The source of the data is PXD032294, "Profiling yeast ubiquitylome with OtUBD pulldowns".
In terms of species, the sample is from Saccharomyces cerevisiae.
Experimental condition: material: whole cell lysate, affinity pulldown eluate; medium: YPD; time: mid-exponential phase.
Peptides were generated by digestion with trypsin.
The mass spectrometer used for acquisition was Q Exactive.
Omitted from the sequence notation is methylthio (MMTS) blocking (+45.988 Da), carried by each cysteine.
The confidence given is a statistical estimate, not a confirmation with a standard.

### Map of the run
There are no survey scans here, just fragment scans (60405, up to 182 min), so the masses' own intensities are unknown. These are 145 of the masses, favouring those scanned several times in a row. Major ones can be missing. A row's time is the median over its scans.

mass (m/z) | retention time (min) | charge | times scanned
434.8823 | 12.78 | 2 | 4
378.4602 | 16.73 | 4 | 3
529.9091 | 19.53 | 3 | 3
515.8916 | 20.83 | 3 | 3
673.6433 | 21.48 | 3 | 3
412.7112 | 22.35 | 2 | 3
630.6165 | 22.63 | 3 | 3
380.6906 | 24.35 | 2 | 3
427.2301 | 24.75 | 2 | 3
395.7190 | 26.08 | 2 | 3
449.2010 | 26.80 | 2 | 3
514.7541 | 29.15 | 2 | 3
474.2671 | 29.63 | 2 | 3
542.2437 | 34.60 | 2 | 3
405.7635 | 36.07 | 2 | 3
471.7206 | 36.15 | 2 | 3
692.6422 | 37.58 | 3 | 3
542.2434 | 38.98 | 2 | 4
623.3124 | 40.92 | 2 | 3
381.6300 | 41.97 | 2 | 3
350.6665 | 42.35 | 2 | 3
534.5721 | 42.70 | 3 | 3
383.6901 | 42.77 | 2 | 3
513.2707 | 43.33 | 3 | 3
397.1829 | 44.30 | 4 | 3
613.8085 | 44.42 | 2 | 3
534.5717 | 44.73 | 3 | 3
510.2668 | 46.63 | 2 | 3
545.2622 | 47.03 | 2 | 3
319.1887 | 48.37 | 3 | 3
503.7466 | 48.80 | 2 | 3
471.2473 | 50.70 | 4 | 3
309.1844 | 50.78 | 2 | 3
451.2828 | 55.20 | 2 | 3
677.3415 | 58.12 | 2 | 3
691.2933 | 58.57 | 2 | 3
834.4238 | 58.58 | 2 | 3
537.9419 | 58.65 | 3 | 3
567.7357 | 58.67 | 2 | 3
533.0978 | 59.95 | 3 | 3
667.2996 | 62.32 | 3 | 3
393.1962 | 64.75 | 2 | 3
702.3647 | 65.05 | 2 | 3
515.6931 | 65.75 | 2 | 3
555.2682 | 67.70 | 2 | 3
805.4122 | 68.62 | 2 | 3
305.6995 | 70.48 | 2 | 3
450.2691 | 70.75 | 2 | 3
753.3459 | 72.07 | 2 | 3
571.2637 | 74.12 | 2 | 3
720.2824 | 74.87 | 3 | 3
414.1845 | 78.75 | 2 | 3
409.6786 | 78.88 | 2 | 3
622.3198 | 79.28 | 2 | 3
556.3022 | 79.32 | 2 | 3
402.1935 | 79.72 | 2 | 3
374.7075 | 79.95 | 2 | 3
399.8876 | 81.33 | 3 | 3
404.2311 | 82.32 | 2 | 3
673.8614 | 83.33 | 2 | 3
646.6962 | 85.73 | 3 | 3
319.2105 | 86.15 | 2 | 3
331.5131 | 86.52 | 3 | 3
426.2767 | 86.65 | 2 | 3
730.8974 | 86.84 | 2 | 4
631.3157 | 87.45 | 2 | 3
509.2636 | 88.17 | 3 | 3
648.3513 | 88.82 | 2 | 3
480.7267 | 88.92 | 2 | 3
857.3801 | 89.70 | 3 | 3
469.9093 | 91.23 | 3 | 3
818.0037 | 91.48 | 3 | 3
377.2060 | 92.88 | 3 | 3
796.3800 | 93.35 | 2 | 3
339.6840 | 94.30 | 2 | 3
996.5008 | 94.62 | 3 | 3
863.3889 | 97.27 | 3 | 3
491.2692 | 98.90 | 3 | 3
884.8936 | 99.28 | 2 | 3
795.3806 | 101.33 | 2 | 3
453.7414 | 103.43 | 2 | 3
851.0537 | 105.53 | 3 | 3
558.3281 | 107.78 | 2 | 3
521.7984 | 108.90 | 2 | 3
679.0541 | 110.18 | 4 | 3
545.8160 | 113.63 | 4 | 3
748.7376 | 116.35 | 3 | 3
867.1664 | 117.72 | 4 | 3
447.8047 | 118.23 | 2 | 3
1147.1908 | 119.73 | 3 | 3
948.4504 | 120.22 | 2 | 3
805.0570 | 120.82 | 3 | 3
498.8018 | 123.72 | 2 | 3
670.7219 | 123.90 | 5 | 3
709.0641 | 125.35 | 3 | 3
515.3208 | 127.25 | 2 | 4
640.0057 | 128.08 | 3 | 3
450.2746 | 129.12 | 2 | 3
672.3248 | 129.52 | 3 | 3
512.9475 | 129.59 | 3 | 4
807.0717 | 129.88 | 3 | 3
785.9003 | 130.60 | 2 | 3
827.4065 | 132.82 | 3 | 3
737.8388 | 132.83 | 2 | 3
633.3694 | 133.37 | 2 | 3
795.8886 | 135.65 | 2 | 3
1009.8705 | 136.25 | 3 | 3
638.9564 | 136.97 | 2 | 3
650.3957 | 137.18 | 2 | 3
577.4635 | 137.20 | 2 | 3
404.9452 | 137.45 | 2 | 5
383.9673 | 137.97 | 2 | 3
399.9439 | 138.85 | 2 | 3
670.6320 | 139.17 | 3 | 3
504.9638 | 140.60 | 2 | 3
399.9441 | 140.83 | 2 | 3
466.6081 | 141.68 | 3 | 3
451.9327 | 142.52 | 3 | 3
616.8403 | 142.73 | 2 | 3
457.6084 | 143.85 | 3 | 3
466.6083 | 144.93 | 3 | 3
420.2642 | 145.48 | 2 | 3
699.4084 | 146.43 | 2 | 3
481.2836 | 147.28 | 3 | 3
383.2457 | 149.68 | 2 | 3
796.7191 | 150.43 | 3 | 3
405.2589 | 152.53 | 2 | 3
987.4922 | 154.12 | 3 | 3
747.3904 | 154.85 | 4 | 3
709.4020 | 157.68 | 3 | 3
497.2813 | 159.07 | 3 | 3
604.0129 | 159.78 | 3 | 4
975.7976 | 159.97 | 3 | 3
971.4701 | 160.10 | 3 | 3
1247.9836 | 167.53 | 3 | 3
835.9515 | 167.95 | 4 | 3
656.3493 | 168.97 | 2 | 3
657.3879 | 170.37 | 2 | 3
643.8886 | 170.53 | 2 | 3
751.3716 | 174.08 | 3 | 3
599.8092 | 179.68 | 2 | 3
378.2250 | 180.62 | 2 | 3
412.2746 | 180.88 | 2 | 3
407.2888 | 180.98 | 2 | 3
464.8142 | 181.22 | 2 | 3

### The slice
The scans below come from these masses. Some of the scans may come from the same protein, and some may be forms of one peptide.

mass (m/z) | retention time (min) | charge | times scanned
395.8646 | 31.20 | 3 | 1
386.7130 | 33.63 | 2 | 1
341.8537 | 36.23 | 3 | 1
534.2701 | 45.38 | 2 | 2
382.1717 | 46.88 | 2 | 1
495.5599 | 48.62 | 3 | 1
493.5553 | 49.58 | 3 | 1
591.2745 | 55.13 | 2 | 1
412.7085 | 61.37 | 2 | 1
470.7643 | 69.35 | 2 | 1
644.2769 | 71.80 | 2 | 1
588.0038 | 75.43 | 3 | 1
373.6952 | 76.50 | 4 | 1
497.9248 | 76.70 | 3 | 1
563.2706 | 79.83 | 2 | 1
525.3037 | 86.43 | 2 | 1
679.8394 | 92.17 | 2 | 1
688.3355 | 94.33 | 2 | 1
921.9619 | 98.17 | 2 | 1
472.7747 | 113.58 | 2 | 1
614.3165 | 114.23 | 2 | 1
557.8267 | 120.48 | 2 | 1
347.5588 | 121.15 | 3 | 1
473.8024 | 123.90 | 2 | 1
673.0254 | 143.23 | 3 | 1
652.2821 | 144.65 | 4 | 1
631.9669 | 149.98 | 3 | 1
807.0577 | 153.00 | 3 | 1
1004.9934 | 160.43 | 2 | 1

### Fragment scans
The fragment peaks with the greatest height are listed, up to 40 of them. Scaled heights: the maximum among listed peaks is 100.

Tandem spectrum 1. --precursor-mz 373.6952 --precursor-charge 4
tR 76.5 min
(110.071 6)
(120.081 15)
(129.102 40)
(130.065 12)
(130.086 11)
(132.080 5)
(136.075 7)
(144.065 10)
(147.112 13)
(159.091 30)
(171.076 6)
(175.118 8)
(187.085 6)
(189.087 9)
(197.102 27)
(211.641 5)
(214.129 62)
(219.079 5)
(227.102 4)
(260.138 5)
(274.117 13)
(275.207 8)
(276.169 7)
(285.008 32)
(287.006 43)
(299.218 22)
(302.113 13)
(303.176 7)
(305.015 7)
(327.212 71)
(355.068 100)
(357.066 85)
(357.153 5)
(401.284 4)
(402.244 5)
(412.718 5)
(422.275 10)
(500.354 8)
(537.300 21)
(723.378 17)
Leading candidate: GRIPEDTWDFKK [99%]
From: Pyruvate dehydrogenase E1 component subunit alpha, mitochondrial (PDA1, P16387)
Peak annotations:
mz,ion
147.112,y1
275.207,y2
422.275,y3
211.641,y3++
537.300,y4
723.378,y5
412.718,y6++
214.129,b2
327.212,b3
129.102,y1-H2O
130.086,y1-NH3
197.102,b2-NH3
299.218,a3
227.102,internal-PE
274.117,internal-WD-CO
276.169,internal-FK
302.113,internal-WD
120.081,F immonium
159.091,W immonium

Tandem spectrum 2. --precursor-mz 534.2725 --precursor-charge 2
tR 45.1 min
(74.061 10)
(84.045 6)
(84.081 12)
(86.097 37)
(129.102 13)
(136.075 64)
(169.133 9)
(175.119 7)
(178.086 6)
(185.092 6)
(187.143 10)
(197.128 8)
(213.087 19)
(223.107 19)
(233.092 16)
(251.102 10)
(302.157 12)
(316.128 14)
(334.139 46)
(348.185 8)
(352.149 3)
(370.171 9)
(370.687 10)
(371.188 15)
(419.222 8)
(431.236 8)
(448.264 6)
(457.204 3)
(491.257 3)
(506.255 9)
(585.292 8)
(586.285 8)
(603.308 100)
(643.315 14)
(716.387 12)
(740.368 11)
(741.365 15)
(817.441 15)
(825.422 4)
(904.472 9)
Leading candidate: YSTLPSANSK [99%]
From: Copper transport protein CTR1 (CTR1, P49573)
Peak annotations:
mz,ion
348.185,y3
419.222,y4
506.255,y5
603.308,y6
302.157,y6++
716.387,y7
817.441,y8
904.472,y9
251.102,b2
352.149,b3
129.102,y1-H2O
585.292,y6-H2O
586.285,y6-NH3
233.092,b2-H2O
334.139,b3-H2O
223.107,a2
185.092,internal-PS
370.171,internal-PSAN
457.204,internal-PSANS
74.061,T immonium
84.081,K-NH3 immonium
86.097,L/I immonium
136.075,Y immonium

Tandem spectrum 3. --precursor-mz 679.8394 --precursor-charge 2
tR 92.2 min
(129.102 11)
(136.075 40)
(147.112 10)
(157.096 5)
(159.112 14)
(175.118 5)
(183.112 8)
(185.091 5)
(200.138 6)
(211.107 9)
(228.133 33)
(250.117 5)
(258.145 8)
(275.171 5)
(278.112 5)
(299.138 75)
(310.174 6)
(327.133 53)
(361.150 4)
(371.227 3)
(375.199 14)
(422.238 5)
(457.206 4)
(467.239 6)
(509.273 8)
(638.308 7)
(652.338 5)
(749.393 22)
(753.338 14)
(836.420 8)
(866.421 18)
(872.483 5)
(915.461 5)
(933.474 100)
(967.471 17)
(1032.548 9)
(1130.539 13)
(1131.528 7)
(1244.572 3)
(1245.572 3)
Leading candidate: YYVPSPYQVSR [95%]
From: Protein DOP1 (DOP1, Q03921)
Peak annotations:
mz,ion
175.118,y1
652.338,y5
749.393,y6
375.199,y6++
836.420,y7
933.474,y8
467.239,y8++
1032.548,y9
327.133,b2
915.461,y8-H2O
299.138,a2
157.096,internal-PS-CO
185.091,internal-PS
136.075,Y immonium
Likely also present: INYTIDESFQK [z=2] - y1 147.112, b2 228.133, y2 275.171, y3 422.238, y4 509.273, y5 638.308, y6 753.338, y7 866.421, y8 967.471, y10 1244.572

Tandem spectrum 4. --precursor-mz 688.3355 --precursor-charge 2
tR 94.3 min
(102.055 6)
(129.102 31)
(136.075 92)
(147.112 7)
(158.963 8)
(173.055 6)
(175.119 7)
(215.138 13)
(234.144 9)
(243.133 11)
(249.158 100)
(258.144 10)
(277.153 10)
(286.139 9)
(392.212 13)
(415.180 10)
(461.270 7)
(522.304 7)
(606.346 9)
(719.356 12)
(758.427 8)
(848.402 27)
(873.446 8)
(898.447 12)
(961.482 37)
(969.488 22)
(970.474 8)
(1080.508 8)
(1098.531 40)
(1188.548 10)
Leading candidate: N[Deamidated]GLEIEEENLSK [98%]
From: Lysophospholipid acyltransferase (ALE1, Q08548)
Peak annotations:
mz,ion
147.112,y1
234.144,y2
461.270,y4
719.356,y6
848.402,y7
961.482,y8
173.055,b2
286.139,b3
415.180,b4
129.102,y1-H2O
258.144,a3
102.055,E immonium

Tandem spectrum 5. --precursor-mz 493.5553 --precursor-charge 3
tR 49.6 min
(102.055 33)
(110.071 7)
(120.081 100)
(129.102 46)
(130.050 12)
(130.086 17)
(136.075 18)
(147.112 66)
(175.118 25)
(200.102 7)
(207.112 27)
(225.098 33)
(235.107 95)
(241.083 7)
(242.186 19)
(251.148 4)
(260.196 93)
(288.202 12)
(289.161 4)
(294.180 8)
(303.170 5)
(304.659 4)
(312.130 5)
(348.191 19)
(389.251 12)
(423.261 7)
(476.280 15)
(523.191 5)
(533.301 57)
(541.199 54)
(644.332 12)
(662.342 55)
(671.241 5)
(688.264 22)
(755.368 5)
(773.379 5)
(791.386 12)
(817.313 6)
Leading candidate: SHSNDFEEGSTIR [99%]
From: Nucleoporin POM152 (POM152, P39685)
Peak annotations:
mz,ion
175.118,y1
288.202,y2
389.251,y3
476.280,y4
533.301,y5
662.342,y6
791.386,y7
225.098,b2
312.130,b3
541.199,b5
688.264,b6
817.313,b7
644.332,y6-H2O
773.379,y7-H2O
523.191,b5-H2O
671.241,b6-NH3
102.055,E immonium
110.071,H immonium
120.081,F immonium

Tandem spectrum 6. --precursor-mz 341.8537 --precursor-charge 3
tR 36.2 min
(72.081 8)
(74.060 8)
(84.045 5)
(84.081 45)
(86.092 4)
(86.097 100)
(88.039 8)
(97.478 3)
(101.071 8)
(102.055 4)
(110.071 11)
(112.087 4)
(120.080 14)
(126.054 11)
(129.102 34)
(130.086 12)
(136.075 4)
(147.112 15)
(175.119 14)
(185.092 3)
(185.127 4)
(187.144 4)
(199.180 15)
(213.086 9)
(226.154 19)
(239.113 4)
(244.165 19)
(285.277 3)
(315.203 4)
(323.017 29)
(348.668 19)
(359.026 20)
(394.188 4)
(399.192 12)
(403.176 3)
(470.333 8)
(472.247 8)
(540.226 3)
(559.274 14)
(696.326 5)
Leading candidate: LLTHDEAPK [99%]
From: PAN2-PAN3 deadenylation complex catalytic subunit PAN2 (PAN2, P53010)
Peak annotations:
mz,ion
147.112,y1
74.060,y1++
244.165,y2
315.203,y3
559.274,y5
696.326,y6
348.668,y6++
399.192,y7++
129.102,y1-H2O
130.086,y1-NH3
226.154,y2-H2O
199.180,a2
239.113,internal-TH
84.045,E-H2O immonium
84.081,K-NH3 immonium
86.097,L/I immonium
88.039,D immonium
102.055,E immonium
110.071,H immonium

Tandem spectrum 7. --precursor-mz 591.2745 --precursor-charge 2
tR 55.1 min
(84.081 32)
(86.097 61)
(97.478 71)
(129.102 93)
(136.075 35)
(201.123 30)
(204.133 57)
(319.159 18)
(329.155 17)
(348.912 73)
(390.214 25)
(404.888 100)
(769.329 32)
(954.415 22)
Leading candidate: KTTQNSSDDGK via the M+1 peak [60%]; alternatively anything else [40%]
From: Protein BZZ1 (BZZ1, P38822), if the peptide is right
Peak annotations:
mz,ion
204.133,y2
319.159,y3
129.102,y1-H2O
84.081,K-NH3 immonium

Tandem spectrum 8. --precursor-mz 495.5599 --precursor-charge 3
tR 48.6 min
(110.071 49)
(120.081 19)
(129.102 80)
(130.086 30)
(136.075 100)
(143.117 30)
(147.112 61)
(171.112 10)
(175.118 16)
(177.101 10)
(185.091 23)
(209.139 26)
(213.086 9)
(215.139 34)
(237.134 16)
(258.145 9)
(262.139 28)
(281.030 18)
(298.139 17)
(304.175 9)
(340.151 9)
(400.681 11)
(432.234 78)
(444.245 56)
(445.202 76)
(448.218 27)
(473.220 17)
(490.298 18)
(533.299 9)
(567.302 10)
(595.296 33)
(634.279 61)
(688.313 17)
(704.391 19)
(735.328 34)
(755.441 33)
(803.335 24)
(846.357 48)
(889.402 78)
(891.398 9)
Leading candidate: RFQYSDDEPAEK [99%]
From: Nucleoporin POM152 (POM152, P39685)
Peak annotations:
mz,ion
147.112,y1
444.245,y4
688.313,y6
803.335,y7
304.175,b2
432.234,b3
595.296,b4
129.102,y1-H2O
130.086,y1-NH3
258.145,y2-H2O
567.302,a4
298.139,internal-EPA
120.081,F immonium
136.075,Y immonium

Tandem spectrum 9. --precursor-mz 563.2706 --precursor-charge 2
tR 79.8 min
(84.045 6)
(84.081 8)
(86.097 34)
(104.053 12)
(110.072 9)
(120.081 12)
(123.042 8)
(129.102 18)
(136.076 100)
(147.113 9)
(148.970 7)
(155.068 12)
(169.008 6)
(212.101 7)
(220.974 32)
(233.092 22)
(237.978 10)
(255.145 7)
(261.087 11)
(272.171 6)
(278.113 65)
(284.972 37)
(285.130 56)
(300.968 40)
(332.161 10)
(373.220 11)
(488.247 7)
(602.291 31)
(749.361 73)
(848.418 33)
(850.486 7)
Leading candidate: YNVFNDTPR [99%]
From: Nucleoporin POM152 (POM152, P39685)
Peak annotations:
mz,ion
272.171,y2
373.220,y3
488.247,y4
602.291,y5
749.361,y6
848.418,y7
278.113,b2
255.145,y2-NH3
261.087,b2-NH3
120.081,F immonium
136.076,Y immonium

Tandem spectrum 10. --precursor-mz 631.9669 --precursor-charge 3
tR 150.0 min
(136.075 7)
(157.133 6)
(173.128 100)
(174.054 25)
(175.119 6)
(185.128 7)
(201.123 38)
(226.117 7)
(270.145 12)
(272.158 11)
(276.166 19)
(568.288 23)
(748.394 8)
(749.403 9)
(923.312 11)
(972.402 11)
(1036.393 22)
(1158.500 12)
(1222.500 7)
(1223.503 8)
Leading candidate: SIALSSISVLCEDAHM[Oxidation]R [90%]
From: Synchronized import protein 1 (SYO1, Q07395)
Peak annotations:
mz,ion
175.119,y1
923.312,y7
1036.393,y8
1222.500,y10
201.123,b2
272.158,b3
972.402,y8-CH4SO
1158.500,y10-CH4SO
173.128,a2
157.133,internal-IA-CO
185.128,internal-IA
1223.503,y10 isotope

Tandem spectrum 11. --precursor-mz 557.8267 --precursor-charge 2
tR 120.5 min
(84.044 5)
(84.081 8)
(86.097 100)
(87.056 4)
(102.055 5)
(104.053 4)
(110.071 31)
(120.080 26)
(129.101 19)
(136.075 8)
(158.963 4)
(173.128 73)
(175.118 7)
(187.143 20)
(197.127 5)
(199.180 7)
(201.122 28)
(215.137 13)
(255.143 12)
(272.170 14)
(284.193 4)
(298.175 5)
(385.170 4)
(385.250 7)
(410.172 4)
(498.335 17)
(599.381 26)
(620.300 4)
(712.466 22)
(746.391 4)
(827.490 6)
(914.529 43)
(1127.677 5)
Leading candidate: unassigned

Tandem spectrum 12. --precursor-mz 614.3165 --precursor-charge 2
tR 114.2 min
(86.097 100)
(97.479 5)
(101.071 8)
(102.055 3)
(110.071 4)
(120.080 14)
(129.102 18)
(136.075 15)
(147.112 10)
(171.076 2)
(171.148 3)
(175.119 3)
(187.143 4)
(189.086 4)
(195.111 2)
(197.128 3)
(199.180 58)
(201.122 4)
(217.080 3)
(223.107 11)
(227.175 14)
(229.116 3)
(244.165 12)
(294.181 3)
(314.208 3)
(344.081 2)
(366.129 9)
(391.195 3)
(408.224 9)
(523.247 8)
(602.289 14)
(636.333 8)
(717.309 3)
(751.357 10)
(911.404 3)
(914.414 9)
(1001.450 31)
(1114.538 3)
Leading candidate: LLSYDIDNFK [99%]
From: AP-3 complex subunit beta (APL6, P46682)
Peak annotations:
mz,ion
147.112,y1
294.181,y2
408.224,y3
523.247,y4
636.333,y5
751.357,y6
914.414,y7
1001.450,y8
1114.538,y9
227.175,b2
314.208,b3
129.102,y1-H2O
391.195,y3-NH3
199.180,a2
201.122,internal-LS
229.116,internal-DI
366.129,internal-SYD
86.097,L/I immonium
120.080,F immonium
136.075,Y immonium

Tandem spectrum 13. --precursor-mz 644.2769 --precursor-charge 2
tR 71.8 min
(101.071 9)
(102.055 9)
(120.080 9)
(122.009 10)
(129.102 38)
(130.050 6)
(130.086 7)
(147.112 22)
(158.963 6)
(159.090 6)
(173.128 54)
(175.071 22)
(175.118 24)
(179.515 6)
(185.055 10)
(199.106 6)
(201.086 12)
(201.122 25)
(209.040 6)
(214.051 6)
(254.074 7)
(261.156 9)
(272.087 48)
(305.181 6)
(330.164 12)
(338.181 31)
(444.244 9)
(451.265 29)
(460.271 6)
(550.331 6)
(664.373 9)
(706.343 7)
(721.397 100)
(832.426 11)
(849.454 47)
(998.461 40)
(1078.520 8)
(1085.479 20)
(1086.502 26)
Leading candidate: DSSCQGNVIYR [99%]
From: Nucleoporin POM152 (POM152, P39685)
Peak annotations:
mz,ion
175.118,y1
338.181,y2
451.265,y3
550.331,y4
664.373,y5
721.397,y6
849.454,y7
998.461,y8
1085.479,y9
832.426,y7-NH3
185.055,b2-H2O
272.087,b3-H2O
175.071,a2
101.071,Q immonium

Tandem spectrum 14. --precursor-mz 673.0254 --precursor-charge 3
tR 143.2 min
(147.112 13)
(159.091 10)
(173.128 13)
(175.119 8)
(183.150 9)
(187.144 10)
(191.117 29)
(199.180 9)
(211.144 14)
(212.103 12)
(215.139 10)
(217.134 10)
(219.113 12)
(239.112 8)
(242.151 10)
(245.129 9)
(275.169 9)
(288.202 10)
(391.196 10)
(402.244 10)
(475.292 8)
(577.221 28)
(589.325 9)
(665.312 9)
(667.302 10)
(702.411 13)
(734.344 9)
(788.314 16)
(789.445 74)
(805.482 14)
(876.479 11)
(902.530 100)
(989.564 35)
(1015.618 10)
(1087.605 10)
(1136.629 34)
Leading candidate: FAENDPNLTLLSINSLQK [99%]
From: AP-3 complex subunit beta (APL6, P46682)
Peak annotations:
mz,ion
147.112,y1
275.169,y2
475.292,y4
589.325,y5
702.411,y6
789.445,y7
902.530,y8
1015.618,y9
219.113,b2
577.221,b5
788.314,b7
191.117,a2
187.144,internal-LT-CO
212.103,internal-PN
215.139,internal-LT
242.151,internal-LQ

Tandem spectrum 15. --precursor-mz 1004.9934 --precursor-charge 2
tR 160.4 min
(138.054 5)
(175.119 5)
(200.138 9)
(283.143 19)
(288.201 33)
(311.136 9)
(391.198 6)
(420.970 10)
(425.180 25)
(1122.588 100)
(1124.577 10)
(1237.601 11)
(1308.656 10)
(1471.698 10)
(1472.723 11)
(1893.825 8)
Leading candidate: FYNLYADPFVNVYDLR [99%]
From: PAN2-PAN3 deadenylation complex catalytic subunit PAN2 (PAN2, P53010)
Peak annotations:
mz,ion
175.119,y1
288.201,y2
1122.588,y9
1237.601,y10
1308.656,y11
1471.698,y12
311.136,b2
425.180,b3
283.143,a2
391.198,internal-YNL

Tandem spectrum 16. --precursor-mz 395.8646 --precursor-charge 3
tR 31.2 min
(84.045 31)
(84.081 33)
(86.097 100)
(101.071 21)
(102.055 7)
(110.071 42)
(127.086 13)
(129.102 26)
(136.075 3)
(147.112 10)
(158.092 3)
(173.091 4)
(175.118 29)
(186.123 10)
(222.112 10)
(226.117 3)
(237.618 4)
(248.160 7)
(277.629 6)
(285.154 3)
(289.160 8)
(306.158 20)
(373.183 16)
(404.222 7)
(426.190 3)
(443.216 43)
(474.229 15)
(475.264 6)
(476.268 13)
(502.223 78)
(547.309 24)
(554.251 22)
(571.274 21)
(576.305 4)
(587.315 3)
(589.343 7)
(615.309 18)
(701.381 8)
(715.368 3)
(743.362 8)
Leading candidate: TRDEIQHMR [99%]
From: Pyruvate dehydrogenase E1 component subunit alpha, mitochondrial (PDA1, P16387)
Peak annotations:
mz,ion
175.118,y1
306.158,y2
443.216,y3
222.112,y3++
571.274,y4
373.183,b3
502.223,b4
615.309,b5
743.362,b6
158.092,y1-NH3
426.190,y3-NH3
554.251,y4-NH3
277.629,y4-NH3++
474.229,a4
587.315,a5
715.368,a6
84.045,E-H2O immonium
86.097,L/I immonium
101.071,Q immonium
102.055,E immonium
110.071,H immonium

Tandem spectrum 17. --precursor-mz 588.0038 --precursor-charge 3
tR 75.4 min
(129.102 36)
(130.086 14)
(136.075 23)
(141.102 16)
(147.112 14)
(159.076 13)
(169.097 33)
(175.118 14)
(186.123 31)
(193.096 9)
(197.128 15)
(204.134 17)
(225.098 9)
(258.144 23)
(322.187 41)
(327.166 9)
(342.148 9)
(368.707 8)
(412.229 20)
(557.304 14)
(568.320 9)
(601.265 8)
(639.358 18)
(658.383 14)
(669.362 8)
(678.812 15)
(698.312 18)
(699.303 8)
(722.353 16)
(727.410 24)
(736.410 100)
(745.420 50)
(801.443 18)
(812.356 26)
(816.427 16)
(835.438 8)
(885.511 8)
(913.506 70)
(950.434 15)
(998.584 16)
Leading candidate: RLTSSLSPALPAGVHQK [99%]
From: Protein DOP1 (DOP1, Q03921)
Peak annotations:
mz,ion
147.112,y1
412.229,y3
568.320,y5
639.358,y6
736.410,y7
368.707,y7++
186.123,b3++
658.383,b6
745.420,b7
913.506,b9
129.102,y1-H2O
130.086,y1-NH3
258.144,y2-NH3
727.410,b7-H2O
885.511,a9
141.102,internal-PA-CO
169.097,internal-PA

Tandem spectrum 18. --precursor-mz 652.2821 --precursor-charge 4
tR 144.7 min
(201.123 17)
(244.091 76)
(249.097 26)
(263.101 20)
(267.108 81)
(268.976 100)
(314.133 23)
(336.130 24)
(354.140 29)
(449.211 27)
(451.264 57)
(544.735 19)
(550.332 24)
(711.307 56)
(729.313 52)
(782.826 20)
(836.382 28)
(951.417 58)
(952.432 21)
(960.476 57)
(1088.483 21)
Leading candidate: EHSLFDPTDFDVDHDCHVIYR [90%]
From: Probable intramembrane protease YKL100C (YKL100C, P34248)
Peak annotations:
mz,ion
451.264,y3
550.332,y4
836.382,y6
951.417,y7
1088.483,y8
544.735,y8++
782.826,y12++
267.108,b2
354.140,b3
729.313,b6
249.097,b2-H2O
336.130,b3-H2O
449.211,b4-H2O
711.307,b6-H2O
201.123,internal-SL
263.101,internal-FD
314.133,internal-DPT

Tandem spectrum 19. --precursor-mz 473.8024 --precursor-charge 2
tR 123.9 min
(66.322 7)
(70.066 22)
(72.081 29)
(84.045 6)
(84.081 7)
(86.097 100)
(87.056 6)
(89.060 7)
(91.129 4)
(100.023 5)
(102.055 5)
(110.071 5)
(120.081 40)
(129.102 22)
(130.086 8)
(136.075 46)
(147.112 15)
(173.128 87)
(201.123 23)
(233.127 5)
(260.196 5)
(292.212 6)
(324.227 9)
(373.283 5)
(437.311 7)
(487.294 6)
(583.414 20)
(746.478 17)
Leading candidate: SIYPLLLK [98%]
From: Golgi apyrase (YND1, P40009)
Peak annotations:
mz,ion
147.112,y1
260.196,y2
373.283,y3
583.414,y5
292.212,y5++
746.478,y6
201.123,b2
129.102,y1-H2O
130.086,y1-NH3
173.128,a2
324.227,internal-PLL
437.311,internal-PLLL
487.294,internal-IYPL
70.066,P immonium
84.081,K-NH3 immonium
86.097,L/I immonium
136.075,Y immonium

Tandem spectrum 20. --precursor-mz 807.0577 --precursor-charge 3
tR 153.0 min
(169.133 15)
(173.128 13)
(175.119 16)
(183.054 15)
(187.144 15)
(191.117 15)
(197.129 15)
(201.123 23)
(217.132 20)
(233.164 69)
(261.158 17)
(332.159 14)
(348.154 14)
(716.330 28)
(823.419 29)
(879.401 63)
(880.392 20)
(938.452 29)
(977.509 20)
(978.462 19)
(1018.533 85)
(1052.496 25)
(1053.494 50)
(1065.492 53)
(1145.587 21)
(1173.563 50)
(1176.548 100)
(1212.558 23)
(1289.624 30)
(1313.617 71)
Leading candidate: FLQGESPFSITFSVYHESTSR [90%]
From: Nucleoporin POM152 (POM152, P39685)
Peak annotations:
mz,ion
175.119,y1
716.330,y6
879.401,y7
978.462,y8
1065.492,y9
1212.558,y10
1313.617,y11
261.158,b2
233.164,a2
332.159,internal-SPF

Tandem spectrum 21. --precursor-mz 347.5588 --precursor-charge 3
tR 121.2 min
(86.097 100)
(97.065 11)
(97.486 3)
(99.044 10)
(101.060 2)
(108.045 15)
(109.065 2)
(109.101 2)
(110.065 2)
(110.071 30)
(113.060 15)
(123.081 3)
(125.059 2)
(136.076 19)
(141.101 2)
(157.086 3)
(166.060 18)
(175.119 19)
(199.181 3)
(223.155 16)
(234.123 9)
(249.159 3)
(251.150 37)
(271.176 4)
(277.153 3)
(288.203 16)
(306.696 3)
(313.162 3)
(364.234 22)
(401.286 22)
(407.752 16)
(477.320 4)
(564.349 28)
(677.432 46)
Leading candidate: LIHLYLLR [99%]
From: AP-3 complex subunit beta (APL6, P46682)
Peak annotations:
mz,ion
175.119,y1
288.203,y2
401.286,y3
564.349,y4
677.432,y5
407.752,y6++
364.234,b3
477.320,b4
271.176,y2-NH3
199.181,a2
223.155,internal-IH-CO
249.159,internal-LY-CO
251.150,internal-IH
277.153,internal-LY
86.097,L/I immonium
110.071,H immonium
136.076,Y immonium

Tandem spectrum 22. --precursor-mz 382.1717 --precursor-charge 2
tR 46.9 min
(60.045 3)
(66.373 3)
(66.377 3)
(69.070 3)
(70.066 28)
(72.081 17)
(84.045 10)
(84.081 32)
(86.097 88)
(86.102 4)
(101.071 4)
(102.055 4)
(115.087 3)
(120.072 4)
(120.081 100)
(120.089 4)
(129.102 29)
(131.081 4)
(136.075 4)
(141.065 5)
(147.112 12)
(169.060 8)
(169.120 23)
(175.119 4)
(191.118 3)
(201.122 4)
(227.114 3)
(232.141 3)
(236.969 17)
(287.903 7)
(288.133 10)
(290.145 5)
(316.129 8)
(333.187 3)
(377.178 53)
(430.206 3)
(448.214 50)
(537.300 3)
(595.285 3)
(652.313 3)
Leading candidate: [Gln->pyro-Glu]-QGFASRD [99%]
From: Pyruvate dehydrogenase E1 component subunit alpha, mitochondrial (PDA1, P16387)
Peak annotations:
mz,ion
290.145,y2
377.178,y3
448.214,y4
595.285,y5
169.060,b2
316.129,b3
430.206,y4-H2O
84.045,a1
141.065,a2
288.133,a3
60.045,S immonium
101.071,Q immonium
120.081,F immonium

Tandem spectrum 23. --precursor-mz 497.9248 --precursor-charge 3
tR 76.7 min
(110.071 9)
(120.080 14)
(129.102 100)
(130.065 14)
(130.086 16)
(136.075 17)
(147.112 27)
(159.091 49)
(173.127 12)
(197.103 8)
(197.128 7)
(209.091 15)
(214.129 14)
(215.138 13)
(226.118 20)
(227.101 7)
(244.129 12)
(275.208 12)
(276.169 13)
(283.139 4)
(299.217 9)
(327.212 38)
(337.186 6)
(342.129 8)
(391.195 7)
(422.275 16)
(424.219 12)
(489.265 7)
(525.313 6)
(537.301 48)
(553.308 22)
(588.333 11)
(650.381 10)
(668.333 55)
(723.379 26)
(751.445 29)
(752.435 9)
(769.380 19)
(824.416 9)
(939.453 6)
The same neutral mass as scan 1, at another charge and at about the same time. Shared peaks include scan 1's b2, b3, y1, y2, y3, y4 and y5.
Leading candidate: GRIPEDTWDFKK [99%]
From: Pyruvate dehydrogenase E1 component subunit alpha, mitochondrial (PDA1, P16387)
Peak annotations:
mz,ion
147.112,y1
275.208,y2
422.275,y3
537.301,y4
723.379,y5
939.453,y7
214.129,b2
327.212,b3
553.308,b5
668.333,b6
769.380,b7
129.102,y1-H2O
130.086,y1-NH3
197.103,b2-NH3
299.217,a3
525.313,a5
209.091,internal-PE-H2O
227.101,internal-PE
276.169,internal-FK
342.129,internal-PED
391.195,internal-DFK
120.080,F immonium
159.091,W immonium

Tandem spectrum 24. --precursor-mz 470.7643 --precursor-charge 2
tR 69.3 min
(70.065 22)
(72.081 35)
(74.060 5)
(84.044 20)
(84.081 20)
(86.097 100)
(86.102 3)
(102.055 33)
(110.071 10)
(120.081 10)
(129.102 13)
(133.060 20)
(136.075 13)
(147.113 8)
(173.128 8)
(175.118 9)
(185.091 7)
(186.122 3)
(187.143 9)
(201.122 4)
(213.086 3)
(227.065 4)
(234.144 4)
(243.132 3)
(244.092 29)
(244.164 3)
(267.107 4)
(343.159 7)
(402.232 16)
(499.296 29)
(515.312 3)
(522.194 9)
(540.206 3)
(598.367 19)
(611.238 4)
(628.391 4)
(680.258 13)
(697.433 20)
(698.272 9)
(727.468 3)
Leading candidate: DQVVPNLR [98%]
From: Synchronized import protein 1 (SYO1, Q07395)
Peak annotations:
mz,ion
175.118,y1
499.296,y4
598.367,y5
697.433,y6
244.092,b2
343.159,b3
227.065,b2-NH3
70.065,P immonium
72.081,V immonium
84.044,Q-NH3 immonium
86.097,L/I immonium

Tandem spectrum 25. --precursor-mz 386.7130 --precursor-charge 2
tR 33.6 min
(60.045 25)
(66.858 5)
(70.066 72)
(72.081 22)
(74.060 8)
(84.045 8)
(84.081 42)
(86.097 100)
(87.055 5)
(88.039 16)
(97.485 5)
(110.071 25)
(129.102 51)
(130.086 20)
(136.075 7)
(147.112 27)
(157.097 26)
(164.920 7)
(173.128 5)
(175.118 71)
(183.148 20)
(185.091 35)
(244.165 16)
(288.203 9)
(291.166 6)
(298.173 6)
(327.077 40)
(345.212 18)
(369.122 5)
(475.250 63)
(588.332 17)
Leading candidate: SPLPSSGK [99%]
From: PAN2-PAN3 deadenylation complex catalytic subunit PAN2 (PAN2, P53010)
Peak annotations:
mz,ion
147.112,y1
291.166,y3
475.250,y5
588.332,y6
185.091,b2
298.173,b3
129.102,y1-H2O
130.086,y1-NH3
60.045,a1
157.097,a2
70.066,P immonium
84.081,K-NH3 immonium
86.097,L/I immonium

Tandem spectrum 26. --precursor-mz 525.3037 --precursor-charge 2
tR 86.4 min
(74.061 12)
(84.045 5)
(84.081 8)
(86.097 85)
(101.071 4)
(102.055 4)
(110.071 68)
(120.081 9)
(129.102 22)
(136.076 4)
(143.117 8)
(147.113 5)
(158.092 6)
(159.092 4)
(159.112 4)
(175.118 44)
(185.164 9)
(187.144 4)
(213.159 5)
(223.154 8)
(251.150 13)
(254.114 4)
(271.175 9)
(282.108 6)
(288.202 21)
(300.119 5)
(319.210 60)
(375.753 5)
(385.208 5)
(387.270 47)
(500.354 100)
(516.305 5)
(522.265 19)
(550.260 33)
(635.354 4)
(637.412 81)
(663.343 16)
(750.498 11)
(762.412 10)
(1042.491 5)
Leading candidate: no peptide assigned

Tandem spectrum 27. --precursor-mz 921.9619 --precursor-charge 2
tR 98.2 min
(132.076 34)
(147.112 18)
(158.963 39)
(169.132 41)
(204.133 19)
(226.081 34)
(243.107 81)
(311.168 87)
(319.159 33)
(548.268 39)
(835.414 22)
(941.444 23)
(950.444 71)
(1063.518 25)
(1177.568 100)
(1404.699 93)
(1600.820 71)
Leading candidate: NQPVNINLDSSITQDGK [99%]
From: Nucleoporin POM152 (POM152, P39685)
Peak annotations:
mz,ion
147.112,y1
204.133,y2
319.159,y3
548.268,y5
835.414,y8
950.444,y9
1063.518,y10
1177.568,y11
1404.699,y13
1600.820,y15
243.107,b2
226.081,b2-NH3
311.168,internal-PVN

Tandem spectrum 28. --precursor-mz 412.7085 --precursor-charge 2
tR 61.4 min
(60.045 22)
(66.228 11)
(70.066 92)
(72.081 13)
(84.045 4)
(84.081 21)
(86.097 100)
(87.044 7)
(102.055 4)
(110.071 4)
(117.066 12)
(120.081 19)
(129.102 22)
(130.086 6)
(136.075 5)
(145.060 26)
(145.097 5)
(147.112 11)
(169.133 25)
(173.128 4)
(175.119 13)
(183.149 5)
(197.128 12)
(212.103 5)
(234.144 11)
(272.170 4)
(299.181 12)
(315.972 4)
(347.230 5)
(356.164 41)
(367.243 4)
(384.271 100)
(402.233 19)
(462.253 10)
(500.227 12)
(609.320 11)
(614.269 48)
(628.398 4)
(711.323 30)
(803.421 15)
Leading candidate: SGAFDLSK [90%]
From: Nuclear rim protein 1 (NUR1, Q12066)
Peak annotations:
mz,ion
147.112,y1
234.144,y2
347.230,y3
462.253,y4
609.320,y5
145.060,b2
129.102,y1-H2O
130.086,y1-NH3
60.045,a1
117.066,a2
84.081,K-NH3 immonium
86.097,L/I immonium
120.081,F immonium

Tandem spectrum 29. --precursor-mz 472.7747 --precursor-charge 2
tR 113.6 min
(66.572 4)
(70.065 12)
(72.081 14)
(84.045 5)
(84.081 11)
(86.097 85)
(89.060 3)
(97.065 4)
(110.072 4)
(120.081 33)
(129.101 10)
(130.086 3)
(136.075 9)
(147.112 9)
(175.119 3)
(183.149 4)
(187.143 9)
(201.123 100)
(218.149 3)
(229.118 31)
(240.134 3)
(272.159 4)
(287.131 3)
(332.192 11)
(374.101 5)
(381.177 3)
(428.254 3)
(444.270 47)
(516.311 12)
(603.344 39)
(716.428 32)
Leading candidate: DLLSALNAK [99%]
From: Ubiquitin carboxyl-terminal hydrolase 1 (UBP1, P25037)
Peak annotations:
mz,ion
147.112,y1
218.149,y2
332.192,y3
516.311,y5
603.344,y6
716.428,y7
229.118,b2
129.101,y1-H2O
130.086,y1-NH3
201.123,a2
272.159,internal-LSA
84.081,K-NH3 immonium
86.097,L/I immonium

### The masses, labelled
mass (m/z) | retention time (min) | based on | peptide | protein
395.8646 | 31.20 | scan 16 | TRDEIQHMR | PDA1
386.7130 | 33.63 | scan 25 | SPLPSSGK | PAN2
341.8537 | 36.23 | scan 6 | LLTHDEAPK | PAN2
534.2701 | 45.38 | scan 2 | YSTLPSANSK | CTR1
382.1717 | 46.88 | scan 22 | [Gln->pyro-Glu]-QGFASRD | PDA1
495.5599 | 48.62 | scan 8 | RFQYSDDEPAEK | POM152
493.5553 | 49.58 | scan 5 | SHSNDFEEGSTIR | POM152
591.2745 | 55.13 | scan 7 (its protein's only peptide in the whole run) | KTTQNSSDDGK via the M+1 peak (uncertain) | BZZ1, if the peptide is right (rests on one peptide)
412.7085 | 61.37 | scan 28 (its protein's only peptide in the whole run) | SGAFDLSK | NUR1 (rests on one peptide)
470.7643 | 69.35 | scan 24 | DQVVPNLR | SYO1
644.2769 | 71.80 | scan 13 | DSSCQGNVIYR | POM152
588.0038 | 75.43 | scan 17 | RLTSSLSPALPAGVHQK | DOP1
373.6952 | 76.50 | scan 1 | GRIPEDTWDFKK | PDA1
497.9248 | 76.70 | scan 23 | GRIPEDTWDFKK | PDA1
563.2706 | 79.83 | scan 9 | YNVFNDTPR | POM152
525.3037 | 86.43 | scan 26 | not assigned | -
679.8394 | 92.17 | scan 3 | YYVPSPYQVSR | DOP1
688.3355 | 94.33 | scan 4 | N[Deamidated]GLEIEEENLSK | ALE1
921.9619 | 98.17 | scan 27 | NQPVNINLDSSITQDGK | POM152
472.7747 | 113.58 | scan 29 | DLLSALNAK | UBP1
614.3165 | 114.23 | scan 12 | LLSYDIDNFK | APL6
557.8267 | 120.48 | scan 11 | not assigned | -
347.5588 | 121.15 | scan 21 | LIHLYLLR | APL6
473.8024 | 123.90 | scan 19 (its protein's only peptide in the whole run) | SIYPLLLK | YND1 (rests on one peptide)
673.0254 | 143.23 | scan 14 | FAENDPNLTLLSINSLQK | APL6
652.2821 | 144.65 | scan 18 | EHSLFDPTDFDVDHDCHVIYR | YKL100C
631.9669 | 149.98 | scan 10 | SIALSSISVLCEDAHM[Oxidation]R | SYO1
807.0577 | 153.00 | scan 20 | FLQGESPFSITFSVYHESTSR | POM152
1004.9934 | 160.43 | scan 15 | FYNLYADPFVNVYDLR | PAN2

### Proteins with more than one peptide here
- Scans 1, 16, 22 and 23: 3 peptides of Pyruvate dehydrogenase E1 component subunit alpha, mitochondrial (PDA1, P16387). These scans cover residues 323-331 and 402-420 of its 420 residues.
- Scans 3 and 17: 2 peptides of Protein DOP1 (DOP1, Q03921). These scans cover residues 67-94 of its 1698 residues.
- Scans 5, 8, 9, 13, 20 and 27: 6 peptides of Nucleoporin POM152 (POM152, P39685). These scans cover residues 5-13, 41-52, 329-341, 460-476, 899-909 and 1066-1086 of its 1337 residues.
- Scans 6, 15 and 25: 3 peptides of PAN2-PAN3 deadenylation complex catalytic subunit PAN2 (PAN2, P53010). These scans cover residues 221-236, 399-406 and 894-902 of its 1115 residues.
- Scans 10 and 24: 2 peptides of Synchronized import protein 1 (SYO1, Q07395). These scans cover residues 53-69 and 573-580 of its 620 residues.
- Scans 12, 14 and 21: 3 peptides of AP-3 complex subunit beta (APL6, P46682). These scans cover residues 100-125 and 555-564 of its 809 residues.